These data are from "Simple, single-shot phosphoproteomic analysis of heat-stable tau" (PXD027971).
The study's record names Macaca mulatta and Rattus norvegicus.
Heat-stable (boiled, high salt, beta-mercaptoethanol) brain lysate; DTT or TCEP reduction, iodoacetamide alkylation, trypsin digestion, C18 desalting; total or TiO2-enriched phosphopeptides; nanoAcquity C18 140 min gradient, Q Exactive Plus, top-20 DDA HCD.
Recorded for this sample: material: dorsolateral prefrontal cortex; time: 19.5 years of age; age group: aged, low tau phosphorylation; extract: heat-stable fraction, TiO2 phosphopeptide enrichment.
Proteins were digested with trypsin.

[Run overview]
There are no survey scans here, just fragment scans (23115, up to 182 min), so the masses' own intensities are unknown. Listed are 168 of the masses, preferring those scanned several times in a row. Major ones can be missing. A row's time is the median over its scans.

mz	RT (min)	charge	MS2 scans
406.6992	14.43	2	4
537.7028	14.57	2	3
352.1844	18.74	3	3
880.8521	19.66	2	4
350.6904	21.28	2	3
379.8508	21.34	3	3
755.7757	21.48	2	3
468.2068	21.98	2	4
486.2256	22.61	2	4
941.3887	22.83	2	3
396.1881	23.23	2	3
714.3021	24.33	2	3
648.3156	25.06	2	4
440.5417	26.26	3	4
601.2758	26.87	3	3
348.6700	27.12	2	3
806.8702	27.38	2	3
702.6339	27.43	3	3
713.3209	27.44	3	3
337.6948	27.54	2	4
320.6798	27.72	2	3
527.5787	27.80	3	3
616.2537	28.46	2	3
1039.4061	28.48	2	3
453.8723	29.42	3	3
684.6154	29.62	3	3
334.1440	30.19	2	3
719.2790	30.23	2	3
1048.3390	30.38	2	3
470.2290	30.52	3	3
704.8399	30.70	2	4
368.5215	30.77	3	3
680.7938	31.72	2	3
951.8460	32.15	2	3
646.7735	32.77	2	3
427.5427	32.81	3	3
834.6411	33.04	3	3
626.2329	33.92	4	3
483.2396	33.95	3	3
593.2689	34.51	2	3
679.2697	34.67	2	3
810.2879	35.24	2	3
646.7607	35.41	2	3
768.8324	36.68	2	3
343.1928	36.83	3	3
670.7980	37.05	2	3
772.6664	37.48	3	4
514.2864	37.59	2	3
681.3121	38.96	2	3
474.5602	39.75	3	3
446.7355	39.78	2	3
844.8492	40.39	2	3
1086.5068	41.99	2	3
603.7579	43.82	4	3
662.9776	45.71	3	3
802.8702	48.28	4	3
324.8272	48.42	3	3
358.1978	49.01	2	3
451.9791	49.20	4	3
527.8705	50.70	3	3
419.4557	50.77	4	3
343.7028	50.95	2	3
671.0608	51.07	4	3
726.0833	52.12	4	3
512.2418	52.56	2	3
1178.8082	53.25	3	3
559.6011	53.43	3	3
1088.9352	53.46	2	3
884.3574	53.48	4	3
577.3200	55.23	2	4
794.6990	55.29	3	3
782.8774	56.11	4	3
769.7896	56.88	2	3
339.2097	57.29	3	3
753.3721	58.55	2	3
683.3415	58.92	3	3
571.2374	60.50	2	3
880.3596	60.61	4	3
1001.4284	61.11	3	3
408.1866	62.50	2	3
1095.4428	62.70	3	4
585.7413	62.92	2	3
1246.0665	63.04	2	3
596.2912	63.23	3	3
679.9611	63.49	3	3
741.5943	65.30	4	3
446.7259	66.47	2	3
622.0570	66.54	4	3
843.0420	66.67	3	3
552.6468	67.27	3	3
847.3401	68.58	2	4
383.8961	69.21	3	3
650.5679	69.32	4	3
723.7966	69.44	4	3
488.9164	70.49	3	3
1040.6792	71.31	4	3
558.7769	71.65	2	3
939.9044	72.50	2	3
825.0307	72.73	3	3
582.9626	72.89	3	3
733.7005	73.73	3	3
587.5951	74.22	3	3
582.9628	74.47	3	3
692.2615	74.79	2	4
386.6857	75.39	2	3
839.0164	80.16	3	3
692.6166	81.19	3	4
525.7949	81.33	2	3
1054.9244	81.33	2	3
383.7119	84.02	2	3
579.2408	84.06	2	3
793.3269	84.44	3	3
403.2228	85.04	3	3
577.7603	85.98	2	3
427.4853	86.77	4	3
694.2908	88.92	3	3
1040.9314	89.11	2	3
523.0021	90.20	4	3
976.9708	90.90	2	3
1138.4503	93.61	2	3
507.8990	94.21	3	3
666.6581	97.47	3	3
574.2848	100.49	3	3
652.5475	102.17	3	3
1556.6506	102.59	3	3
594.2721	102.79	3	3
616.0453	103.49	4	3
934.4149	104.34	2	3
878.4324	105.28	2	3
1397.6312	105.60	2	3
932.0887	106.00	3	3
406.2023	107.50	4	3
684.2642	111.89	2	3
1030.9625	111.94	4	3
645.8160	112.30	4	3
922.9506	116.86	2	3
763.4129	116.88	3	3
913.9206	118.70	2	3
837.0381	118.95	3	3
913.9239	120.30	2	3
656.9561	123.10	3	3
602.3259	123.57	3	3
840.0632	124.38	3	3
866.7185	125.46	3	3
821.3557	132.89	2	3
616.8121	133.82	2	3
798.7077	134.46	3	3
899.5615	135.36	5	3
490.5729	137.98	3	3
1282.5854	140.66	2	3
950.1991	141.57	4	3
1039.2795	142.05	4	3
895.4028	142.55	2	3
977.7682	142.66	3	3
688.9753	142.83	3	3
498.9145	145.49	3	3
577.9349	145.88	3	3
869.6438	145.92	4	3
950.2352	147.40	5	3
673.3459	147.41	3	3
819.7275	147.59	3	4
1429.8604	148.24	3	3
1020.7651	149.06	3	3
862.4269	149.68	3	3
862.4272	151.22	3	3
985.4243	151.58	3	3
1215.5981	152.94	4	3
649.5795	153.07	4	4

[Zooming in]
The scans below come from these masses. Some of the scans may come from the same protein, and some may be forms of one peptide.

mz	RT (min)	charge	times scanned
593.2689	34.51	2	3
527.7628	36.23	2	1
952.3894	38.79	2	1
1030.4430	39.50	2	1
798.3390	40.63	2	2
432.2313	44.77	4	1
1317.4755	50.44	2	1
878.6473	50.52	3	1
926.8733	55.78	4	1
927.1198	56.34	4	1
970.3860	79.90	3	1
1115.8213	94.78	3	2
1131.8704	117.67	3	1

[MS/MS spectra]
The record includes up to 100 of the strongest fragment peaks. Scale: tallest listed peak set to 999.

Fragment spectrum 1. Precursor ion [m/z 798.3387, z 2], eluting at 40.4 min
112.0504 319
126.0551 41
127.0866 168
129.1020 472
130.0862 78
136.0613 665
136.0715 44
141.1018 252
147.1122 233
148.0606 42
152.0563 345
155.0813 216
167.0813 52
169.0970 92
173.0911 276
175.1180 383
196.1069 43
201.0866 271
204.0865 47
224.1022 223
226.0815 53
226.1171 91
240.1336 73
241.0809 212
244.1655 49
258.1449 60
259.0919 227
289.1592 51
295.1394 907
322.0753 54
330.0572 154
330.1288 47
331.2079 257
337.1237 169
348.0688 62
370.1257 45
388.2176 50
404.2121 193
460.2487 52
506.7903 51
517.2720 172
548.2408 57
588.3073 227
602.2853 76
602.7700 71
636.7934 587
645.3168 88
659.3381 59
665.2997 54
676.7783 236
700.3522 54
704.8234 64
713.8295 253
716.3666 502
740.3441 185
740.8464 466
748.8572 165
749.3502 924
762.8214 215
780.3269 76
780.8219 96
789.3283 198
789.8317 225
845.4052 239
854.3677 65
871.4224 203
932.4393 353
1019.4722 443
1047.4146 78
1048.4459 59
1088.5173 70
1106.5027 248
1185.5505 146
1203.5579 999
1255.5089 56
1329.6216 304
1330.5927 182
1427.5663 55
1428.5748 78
Fragment ions: 175.1180 -> y(1), 331.2079 -> y(3), 460.2487 -> y(4), 517.2720 -> y(5), 588.3073 -> y(6), 659.3381 -> y(7), 716.3666 -> y(8), 845.4052 -> y(9), 932.4393 -> y(10), 1019.4722 -> y(11), 1106.5027 -> y(12), 1203.5579 -> y(13), 602.2853 -> y(13) 2+, 1427.5663 -> y(15), 762.8214 -> y(16) 2+, 169.0970 -> b(2), 226.1171 -> b(3), 1185.5505 -> y(13)-H2O, 636.7934 -> y(14)-H3PO4 2+, 676.7783 -> y(14)-H2O 2+, 665.2997 -> y(15)-H3PO4 2+, 713.8295 -> y(16)-H3PO4 2+, 295.1394 -> b(4)-H3PO4, 141.1018 -> a(2), 749.3502 -> parent-H3PO4 2+, 789.3283 -> parent-H2O 2+, 789.8317 -> parent-NH3 2+, 127.0866 -> int. PG-CO, 155.0813 -> int. PG, 1428.5748 -> y(15) isotope
Leading candidate: APGS(ph)PSSSEGAAGEGVR
Posterior probability: 99%

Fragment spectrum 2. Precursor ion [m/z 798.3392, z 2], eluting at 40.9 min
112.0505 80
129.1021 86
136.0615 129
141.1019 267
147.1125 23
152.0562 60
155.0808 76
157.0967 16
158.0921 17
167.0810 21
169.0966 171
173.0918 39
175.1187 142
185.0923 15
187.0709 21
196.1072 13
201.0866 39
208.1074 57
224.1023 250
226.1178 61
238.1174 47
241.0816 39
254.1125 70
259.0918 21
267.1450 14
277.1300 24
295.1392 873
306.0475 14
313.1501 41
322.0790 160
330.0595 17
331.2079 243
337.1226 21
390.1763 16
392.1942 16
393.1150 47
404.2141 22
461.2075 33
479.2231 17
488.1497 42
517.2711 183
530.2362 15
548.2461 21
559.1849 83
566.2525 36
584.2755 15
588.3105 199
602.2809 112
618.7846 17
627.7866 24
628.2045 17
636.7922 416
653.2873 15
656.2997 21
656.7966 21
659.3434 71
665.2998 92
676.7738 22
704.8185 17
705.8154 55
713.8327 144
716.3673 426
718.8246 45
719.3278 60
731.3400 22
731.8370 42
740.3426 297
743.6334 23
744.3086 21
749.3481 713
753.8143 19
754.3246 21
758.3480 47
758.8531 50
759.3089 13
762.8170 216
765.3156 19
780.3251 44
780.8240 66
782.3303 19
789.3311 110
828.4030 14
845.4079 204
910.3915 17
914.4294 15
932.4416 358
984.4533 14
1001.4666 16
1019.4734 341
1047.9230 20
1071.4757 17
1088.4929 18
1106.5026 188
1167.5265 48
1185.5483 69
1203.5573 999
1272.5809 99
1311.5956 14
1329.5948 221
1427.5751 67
Same precursor as scan 1. Shared peaks include scan 1's y(9), y(10), y(11), y(12), y(13), y(13) 2+, y(15) and y(16) 2+.
Fragment ions: 175.1187 -> y(1), 331.2079 -> y(3), 517.2711 -> y(5), 588.3105 -> y(6), 659.3434 -> y(7), 716.3673 -> y(8), 845.4079 -> y(9), 932.4416 -> y(10), 1019.4734 -> y(11), 1106.5026 -> y(12), 1203.5573 -> y(13), 602.2809 -> y(13) 2+, 1427.5751 -> y(15), 762.8170 -> y(16) 2+, 169.0966 -> b(2), 226.1178 -> b(3), 393.1150 -> b(4), 158.0921 -> y(1)-NH3, 914.4294 -> y(10)-H2O, 1001.4666 -> y(11)-H2O, 1088.4929 -> y(12)-H2O, 1185.5483 -> y(13)-H2O, 1272.5809 -> y(14)-H3PO4, 636.7922 -> y(14)-H3PO4 2+, 676.7738 -> y(14)-H2O 2+, 1329.5948 -> y(15)-H3PO4, 665.2998 -> y(15)-H3PO4 2+, 713.8327 -> y(16)-H3PO4 2+, 753.8143 -> y(16)-H2O 2+, 208.1074 -> b(3)-H2O, 295.1392 -> b(4)-H3PO4, 392.1942 -> b(5)-H3PO4, 479.2231 -> b(6)-H3PO4, 559.1849 -> b(6)-H2O, 566.2525 -> b(7)-H3PO4, 653.2873 -> b(8)-H3PO4, 782.3303 -> b(9)-H3PO4, 910.3915 -> b(11)-H3PO4, 141.1019 -> a(2), 749.3481 -> parent-H3PO4 2+, 789.3311 -> parent-H2O 2+, 129.1021 -> int. GV-CO, 155.0808 -> int. PG, 157.0967 -> int. GV, 167.0810 -> int. PS-H2O, 185.0923 -> int. PS, 187.0709 -> int. EG, 322.0790 -> int. PGS(ph)
Leading candidate: APGS(ph)PSSSEGAAGEGVR
Posterior probability: 99%

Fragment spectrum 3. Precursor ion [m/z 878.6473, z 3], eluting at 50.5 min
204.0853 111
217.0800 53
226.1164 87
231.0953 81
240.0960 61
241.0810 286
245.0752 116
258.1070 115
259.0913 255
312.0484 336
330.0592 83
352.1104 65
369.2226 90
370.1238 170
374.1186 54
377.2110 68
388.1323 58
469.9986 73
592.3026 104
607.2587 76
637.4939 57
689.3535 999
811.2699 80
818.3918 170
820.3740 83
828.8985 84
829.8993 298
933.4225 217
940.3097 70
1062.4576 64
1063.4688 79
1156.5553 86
Fragment ions: 377.2110 -> y(3), 592.3026 -> y(6), 689.3535 -> y(7), 818.3918 -> y(8), 933.4225 -> y(9), 1062.4576 -> y(10), 258.1070 -> b(2), 240.0960 -> b(2)-H2O, 241.0810 -> b(2)-NH3, 370.1238 -> b(3)-NH3, 217.0800 -> int. DE-CO, 231.0953 -> int. EE-CO, 245.0752 -> int. DE, 259.0913 -> int. EE, 374.1186 -> int. DEE, 388.1323 -> int. EEE, 1063.4688 -> y(10) isotope
Leading candidate: EQES(ph)DEEEEEEEEDEPSGATTR
Posterior probability: 90%

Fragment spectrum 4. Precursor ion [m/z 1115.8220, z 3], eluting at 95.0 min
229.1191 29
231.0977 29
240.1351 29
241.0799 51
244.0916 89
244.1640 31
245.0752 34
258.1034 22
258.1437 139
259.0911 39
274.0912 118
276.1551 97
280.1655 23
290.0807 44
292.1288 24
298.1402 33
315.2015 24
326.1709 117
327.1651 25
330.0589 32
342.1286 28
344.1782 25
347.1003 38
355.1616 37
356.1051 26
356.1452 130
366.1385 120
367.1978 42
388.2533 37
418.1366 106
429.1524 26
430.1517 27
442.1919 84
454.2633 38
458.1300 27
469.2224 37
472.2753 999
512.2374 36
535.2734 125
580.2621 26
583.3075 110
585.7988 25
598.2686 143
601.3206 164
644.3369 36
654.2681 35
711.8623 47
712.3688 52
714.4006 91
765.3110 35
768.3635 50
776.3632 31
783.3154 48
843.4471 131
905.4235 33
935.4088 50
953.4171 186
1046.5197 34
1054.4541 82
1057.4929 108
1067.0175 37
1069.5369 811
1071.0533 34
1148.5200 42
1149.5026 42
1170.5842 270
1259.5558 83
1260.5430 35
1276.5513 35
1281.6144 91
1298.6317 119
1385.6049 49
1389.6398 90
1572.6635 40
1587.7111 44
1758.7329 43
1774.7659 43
Fragment ions: -
Leading candidate: unassigned
Part of the spectrum fits: GPAESPDEGITTTEGEGEC(cam)EQTPEELEPVEK (3+), giving 276.1551 -> y(2), 355.1616 -> b(4), 442.1919 -> b(5), 472.2753 -> y(4), 601.3206 -> y(5), 654.2681 -> b(7), 714.4006 -> y(6), 783.3154 -> b(8), 843.4471 -> y(7), 953.4171 -> b(10), 1069.5369 -> y(9), 1170.5842 -> y(10), 1385.6049 -> b(14), 1587.7111 -> y(13)

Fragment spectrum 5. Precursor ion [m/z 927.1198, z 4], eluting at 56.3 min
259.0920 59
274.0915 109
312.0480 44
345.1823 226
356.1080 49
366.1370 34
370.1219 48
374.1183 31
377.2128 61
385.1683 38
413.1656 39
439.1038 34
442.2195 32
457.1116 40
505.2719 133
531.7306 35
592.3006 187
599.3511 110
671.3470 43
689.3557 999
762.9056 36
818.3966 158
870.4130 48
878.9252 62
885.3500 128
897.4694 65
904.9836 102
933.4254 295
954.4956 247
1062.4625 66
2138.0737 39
Fragment ions: 377.2128 -> y(3), 505.2719 -> y(5), 592.3006 -> y(6), 689.3557 -> y(7), 345.1823 -> y(7) 2+, 818.3966 -> y(8), 933.4254 -> y(9), 1062.4625 -> y(10), 531.7306 -> y(10) 2+, 671.3470 -> y(7)-H2O, 385.1683 -> b(4)-H3PO4, 259.0920 -> int. EE, 356.1080 -> int. DEE-H2O, 374.1183 -> int. DEE, 413.1656 -> int. PAED
Leading candidate: S(ph)VSEPAEDKKEQESDEEEEEEEEDEPSGATTR at M+1
Posterior probability: 30%
Could also be: SVSEPAEDKKEQES(ph)DEEEEEEEEDEPSGATTR at M+1 - 30%; SVS(ph)EPAEDKKEQESDEEEEEEEEDEPSGATTR at M+1 - 25%
Same sequence; the site is what is uncertain.

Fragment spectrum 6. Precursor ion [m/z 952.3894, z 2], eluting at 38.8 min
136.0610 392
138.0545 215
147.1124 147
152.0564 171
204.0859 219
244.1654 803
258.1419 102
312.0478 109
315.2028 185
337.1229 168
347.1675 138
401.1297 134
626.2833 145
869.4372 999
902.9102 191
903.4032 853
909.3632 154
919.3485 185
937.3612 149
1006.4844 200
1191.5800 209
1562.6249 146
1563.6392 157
Fragment ions: 147.1124 -> y(1), 244.1654 -> y(2), 315.2028 -> y(3), 869.4372 -> y(8), 1006.4844 -> y(9), 1191.5800 -> y(11), 401.1297 -> b(4)-H3PO4, 937.3612 -> b(9)-H3PO4, 1562.6249 -> b(15)-H3PO4, 903.4032 -> parent-H3PO4 2+, 1563.6392 -> b(15)-H3PO4 isotope
Leading candidate: S(ph)SEDVDGQHPAQEEAPK
Posterior probability: 60%
Could also be: SS(ph)EDVDGQHPAQEEAPK - 30%
Same sequence; the site is what is uncertain.

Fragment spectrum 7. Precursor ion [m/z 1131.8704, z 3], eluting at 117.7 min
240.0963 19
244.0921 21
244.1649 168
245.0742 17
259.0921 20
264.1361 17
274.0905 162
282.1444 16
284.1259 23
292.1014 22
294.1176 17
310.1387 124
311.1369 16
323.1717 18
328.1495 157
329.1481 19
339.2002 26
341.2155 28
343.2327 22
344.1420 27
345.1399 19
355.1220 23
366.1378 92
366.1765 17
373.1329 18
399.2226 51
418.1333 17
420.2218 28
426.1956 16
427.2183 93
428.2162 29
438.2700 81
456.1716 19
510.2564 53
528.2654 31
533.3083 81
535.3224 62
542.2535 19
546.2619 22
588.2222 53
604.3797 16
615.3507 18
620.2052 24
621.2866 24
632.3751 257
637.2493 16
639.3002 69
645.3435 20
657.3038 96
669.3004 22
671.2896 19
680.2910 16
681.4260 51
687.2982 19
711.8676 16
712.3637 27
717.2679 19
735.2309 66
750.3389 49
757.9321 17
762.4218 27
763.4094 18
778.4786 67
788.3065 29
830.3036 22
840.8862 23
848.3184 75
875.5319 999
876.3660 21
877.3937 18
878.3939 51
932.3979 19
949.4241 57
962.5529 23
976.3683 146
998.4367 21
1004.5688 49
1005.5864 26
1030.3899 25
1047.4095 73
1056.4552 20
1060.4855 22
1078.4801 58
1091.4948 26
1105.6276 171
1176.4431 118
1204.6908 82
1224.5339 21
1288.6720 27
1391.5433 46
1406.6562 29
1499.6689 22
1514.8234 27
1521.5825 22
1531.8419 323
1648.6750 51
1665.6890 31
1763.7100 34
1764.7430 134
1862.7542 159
Fragment ions: 244.1649 -> y(2), 343.2327 -> y(3), 681.4260 -> y(6), 341.2155 -> y(6) 2+, 778.4786 -> y(7), 875.5319 -> y(8), 438.2700 -> y(8) 2+, 1004.5688 -> y(9), 1105.6276 -> y(10), 1204.6908 -> y(11), 1531.8419 -> y(14), 620.2052 -> b(5), 735.2309 -> b(6), 848.3184 -> b(7), 976.3683 -> b(8), 1047.4095 -> b(9), 1176.4431 -> b(10), 1391.5433 -> b(13), 1862.7542 -> b(17), 294.1176 -> b(3)-H3PO4, 637.2493 -> b(6)-H3PO4, 750.3389 -> b(7)-H3PO4, 830.3036 -> b(7)-H2O, 878.3939 -> b(8)-H3PO4, 1030.3899 -> b(9)-NH3, 1078.4801 -> b(10)-H3PO4, 1665.6890 -> b(16)-H3PO4, 244.0921 -> int. QD, 310.1387 -> int. PTE-H2O, 323.1717 -> int. PPQ, 328.1495 -> int. PTE, 339.2002 -> int. PQI, 344.1420 -> int. LDD, 345.1399 -> int. AESG, 355.1220 -> int. EQD-H2O, 373.1329 -> int. EQD, 420.2218 -> int. PPPQ, 427.2183 -> int. VPTE, 528.2654 -> int. PTEVT, 533.3083 -> int. PPPQI, 535.3224 -> int. PPQIV, 632.3751 -> int. PPPQIV, 657.3038 -> int. PTEVTE
Leading candidate: SHS(ph)LDDLQAESGAEQDVPTEVTEPPPQIVPK
Posterior probability: 55%
Could also be: S(ph)HSLDDLQAESGAEQDVPTEVTEPPPQIVPK - 30%
Same sequence; the site is what is uncertain.

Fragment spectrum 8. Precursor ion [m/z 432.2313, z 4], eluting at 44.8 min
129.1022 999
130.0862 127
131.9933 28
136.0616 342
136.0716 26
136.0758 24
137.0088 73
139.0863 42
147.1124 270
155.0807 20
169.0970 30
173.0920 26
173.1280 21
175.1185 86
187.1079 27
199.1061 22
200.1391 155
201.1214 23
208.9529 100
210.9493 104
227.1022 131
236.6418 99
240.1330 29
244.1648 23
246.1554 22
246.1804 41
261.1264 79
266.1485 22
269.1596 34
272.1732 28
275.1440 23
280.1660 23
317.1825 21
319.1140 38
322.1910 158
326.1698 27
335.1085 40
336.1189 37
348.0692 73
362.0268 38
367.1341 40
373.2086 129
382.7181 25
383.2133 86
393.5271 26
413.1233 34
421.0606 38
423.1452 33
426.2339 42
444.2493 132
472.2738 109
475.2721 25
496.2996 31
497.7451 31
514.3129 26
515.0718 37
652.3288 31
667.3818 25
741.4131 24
Fragment ions: -
Leading candidate: no reliable match

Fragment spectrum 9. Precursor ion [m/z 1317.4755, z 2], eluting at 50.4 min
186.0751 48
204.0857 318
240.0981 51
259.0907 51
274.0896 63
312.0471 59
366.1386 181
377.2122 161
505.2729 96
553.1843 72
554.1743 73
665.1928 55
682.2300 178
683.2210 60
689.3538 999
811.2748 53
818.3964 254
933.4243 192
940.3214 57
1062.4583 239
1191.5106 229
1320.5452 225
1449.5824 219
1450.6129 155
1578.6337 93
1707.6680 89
The same neutral mass as scan 3, at another charge and at about the same time. The peaks in common include scan 3's y(3), y(7), y(8), y(9) and y(10).
Fragment ions: 377.2122 -> y(3), 505.2729 -> y(5), 689.3538 -> y(7), 818.3964 -> y(8), 933.4243 -> y(9), 1062.4583 -> y(10), 1191.5106 -> y(11), 1320.5452 -> y(12), 1449.5824 -> y(13), 1578.6337 -> y(14), 1707.6680 -> y(15), 240.0981 -> b(2)-H2O, 259.0907 -> int. EE
Leading candidate: EQES(ph)DEEEEEEEEDEPSGATTR
Posterior probability: 99%

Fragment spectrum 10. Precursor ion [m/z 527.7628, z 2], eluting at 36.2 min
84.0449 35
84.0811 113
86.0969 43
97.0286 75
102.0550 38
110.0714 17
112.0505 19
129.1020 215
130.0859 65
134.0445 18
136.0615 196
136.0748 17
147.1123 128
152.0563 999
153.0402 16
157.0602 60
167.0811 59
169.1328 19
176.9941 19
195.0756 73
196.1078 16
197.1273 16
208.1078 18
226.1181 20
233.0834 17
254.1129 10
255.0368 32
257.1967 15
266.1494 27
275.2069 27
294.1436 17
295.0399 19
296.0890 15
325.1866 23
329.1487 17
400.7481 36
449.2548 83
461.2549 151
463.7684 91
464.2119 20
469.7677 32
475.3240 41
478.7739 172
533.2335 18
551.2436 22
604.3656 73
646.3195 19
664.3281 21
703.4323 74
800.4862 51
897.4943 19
Fragment ions: 147.1123 -> y(1), 275.2069 -> y(2), 475.3240 -> y(4), 604.3656 -> y(5), 703.4323 -> y(6), 800.4862 -> y(7), 400.7481 -> y(7) 2+, 255.0368 -> b(2), 129.1020 -> y(1)-H2O, 130.0859 -> y(1)-NH3, 257.1967 -> y(2)-H2O, 157.0602 -> b(2)-H3PO4, 254.1129 -> b(3)-H3PO4, 478.7739 -> parent-H3PO4 2+, 84.0449 -> imm. E-H2O, 84.0811 -> imm. K-NH3, 86.0969 -> imm. L/I, 102.0550 -> imm. E
Leading candidate: SS(ph)PVESLKK
Posterior probability: 80%
Could also be: S(ph)SPVESLKK - 20%
Same sequence; the site is what is uncertain.

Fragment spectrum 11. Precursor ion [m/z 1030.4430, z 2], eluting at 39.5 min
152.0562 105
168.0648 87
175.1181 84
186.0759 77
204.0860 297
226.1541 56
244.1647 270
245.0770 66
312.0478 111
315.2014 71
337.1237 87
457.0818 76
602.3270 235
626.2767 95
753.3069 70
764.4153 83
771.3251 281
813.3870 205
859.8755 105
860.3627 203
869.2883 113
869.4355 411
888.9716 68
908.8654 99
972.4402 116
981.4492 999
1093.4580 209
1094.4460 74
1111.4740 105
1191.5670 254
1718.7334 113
Fragment ions: 244.1647 -> y(2), 315.2014 -> y(3), 869.4355 -> y(8), 1191.5670 -> y(11), 869.2883 -> b(7), 908.8654 -> b(16) 2+, 226.1541 -> y(2)-H2O, 860.3627 -> y(16)-NH3 2+, 771.3251 -> b(7)-H3PO4, 1093.4580 -> b(10)-H3PO4, 1718.7334 -> b(16)-H3PO4, 859.8755 -> b(16)-H3PO4 2+, 981.4492 -> parent-H3PO4 2+, 245.0770 -> int. ED, 626.2767 -> int. PAQEEA
Leading candidate: RS(ph)SEDVDGQHPAQEEAPK
Posterior probability: 60%

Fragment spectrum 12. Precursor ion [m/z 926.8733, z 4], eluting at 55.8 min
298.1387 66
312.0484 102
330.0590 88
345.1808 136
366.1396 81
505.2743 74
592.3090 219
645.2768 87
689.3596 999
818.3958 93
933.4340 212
Fragment ions: 505.2743 -> y(5), 592.3090 -> y(6), 689.3596 -> y(7), 345.1808 -> y(7) 2+, 818.3958 -> y(8), 933.4340 -> y(9), 298.1387 -> int. EPA
Leading candidate: SVS(ph)EPAEDKKEQESDEEEEEEEEDEPSGATTR
Posterior probability: 20%
Could also be: SVSEPAEDKKEQES(ph)DEEEEEEEEDEPSGATTR - 20%; S(ph)VSEPAEDKKEQESDEEEEEEEEDEPSGATTR - 20%
Same sequence; the site is what is uncertain.

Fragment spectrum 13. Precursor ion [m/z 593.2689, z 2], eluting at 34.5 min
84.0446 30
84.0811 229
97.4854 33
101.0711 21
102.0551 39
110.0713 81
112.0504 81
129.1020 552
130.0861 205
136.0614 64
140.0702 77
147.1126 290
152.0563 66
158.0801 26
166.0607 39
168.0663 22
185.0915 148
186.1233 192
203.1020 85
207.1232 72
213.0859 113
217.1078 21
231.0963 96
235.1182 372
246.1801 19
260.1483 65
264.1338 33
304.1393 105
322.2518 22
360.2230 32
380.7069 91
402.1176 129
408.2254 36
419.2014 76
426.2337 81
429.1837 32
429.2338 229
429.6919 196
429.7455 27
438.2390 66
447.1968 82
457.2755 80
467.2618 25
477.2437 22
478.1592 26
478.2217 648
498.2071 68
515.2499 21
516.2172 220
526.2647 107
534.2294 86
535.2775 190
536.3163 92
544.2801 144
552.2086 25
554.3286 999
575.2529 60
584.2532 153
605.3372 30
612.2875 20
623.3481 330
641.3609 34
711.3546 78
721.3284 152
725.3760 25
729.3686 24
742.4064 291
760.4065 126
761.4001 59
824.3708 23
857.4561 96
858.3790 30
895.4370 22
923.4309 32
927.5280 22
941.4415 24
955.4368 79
Fragment ions: 147.1126 -> y(1), 246.1801 -> y(2), 360.2230 -> y(4), 457.2755 -> y(5), 554.3286 -> y(6), 721.3284 -> y(7), 858.3790 -> y(8), 429.6919 -> y(8) 2+, 955.4368 -> y(9), 478.2217 -> y(9) 2+, 231.0963 -> b(2), 129.1020 -> y(1)-H2O, 130.0861 -> y(1)-NH3, 623.3481 -> y(7)-H3PO4, 760.4065 -> y(8)-H3PO4, 380.7069 -> y(8)-H3PO4 2+, 857.4561 -> y(9)-H3PO4, 429.2338 -> y(9)-H3PO4 2+, 213.0859 -> b(2)-H2O, 447.1968 -> b(4)-H2O, 534.2294 -> b(5)-H3PO4, 941.4415 -> b(10)-H3PO4, 102.0551 -> a(1), 203.1020 -> a(2), 544.2801 -> parent-H3PO4 2+, 207.1232 -> int. PH-CO, 235.1182 -> int. PH, 402.1176 -> int. PHS(ph), 408.2254 -> int. PPGGV, 84.0446 -> imm. E-H2O, 84.0811 -> imm. K-NH3, 110.0713 -> imm. H
Leading candidate: ETPHS(ph)PPGGVK
Posterior probability: 99%

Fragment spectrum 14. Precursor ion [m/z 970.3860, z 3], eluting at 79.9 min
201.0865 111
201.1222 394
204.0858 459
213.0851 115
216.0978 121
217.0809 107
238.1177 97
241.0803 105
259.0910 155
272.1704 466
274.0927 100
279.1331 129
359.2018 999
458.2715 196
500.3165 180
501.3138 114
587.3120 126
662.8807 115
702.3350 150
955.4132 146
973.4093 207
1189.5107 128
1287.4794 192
Fragment ions: 272.1704 -> y(2), 359.2018 -> y(3), 458.2715 -> y(4), 587.3120 -> y(5), 702.3350 -> y(6), 201.1222 -> b(2), 973.4093 -> y(9)-H3PO4, 216.0978 -> int. SQ, 217.0809 -> int. TD
Leading candidate: SISQSSTDSYSSAASYTDS(ph)SDDEVSPR
Posterior probability: 45%
Could also be: SISQSSTDSYSSAASYTDSS(ph)DDEVSPR - 40%
Same sequence; the site is what is uncertain.

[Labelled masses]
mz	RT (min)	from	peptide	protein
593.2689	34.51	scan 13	ETPHS(ph)PPGGVK	RCSD1
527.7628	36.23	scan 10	SS(ph)PVESLKK (site uncertain)	EIF4ENIF1
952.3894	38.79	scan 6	S(ph)SEDVDGQHPAQEEAPK (site uncertain)	RCSD1
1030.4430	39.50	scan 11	RS(ph)SEDVDGQHPAQEEAPK (uncertain)	RCSD1, if the peptide is right
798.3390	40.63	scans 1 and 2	APGS(ph)PSSSEGAAGEGVR	RCSD1
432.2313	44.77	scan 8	unknown	-
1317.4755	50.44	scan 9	EQES(ph)DEEEEEEEEDEPSGATTR	BOD1L1
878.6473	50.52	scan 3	EQES(ph)DEEEEEEEEDEPSGATTR	BOD1L1
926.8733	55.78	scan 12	SVS(ph)EPAEDKKEQESDEEEEEEEEDEPSGATTR (only a guess)	BOD1L1, if the peptide is right
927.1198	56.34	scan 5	S(ph)VSEPAEDKKEQESDEEEEEEEEDEPSGATTR at M+1 (site uncertain)	BOD1L1
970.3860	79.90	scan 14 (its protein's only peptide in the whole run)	SISQSSTDSYSSAASYTDS(ph)SDDEVSPR (site uncertain)	AHCYL1 (rests on one peptide)
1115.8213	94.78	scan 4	unknown	-
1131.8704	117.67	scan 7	SHS(ph)LDDLQAESGAEQDVPTEVTEPPPQIVPK (site uncertain)	SASH1

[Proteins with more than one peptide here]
- Scans 1, 2, 6 and 13: 3 peptides of RCSD domain containing 1 (RCSD1, A0A1D5R8U2). These scans cover residues 213-229, 267-283 and 347-357 of its 416 residues. Scan 11 may belong here too.
- Scans 3, 5 and 9: 2 peptides of Biorientation of chromosomes in cell division 1 like 1 (BOD1L1, A0A1D5QXB9). These scans cover residues 2970-3001 of its 3048 residues. Scan 12 may belong here too.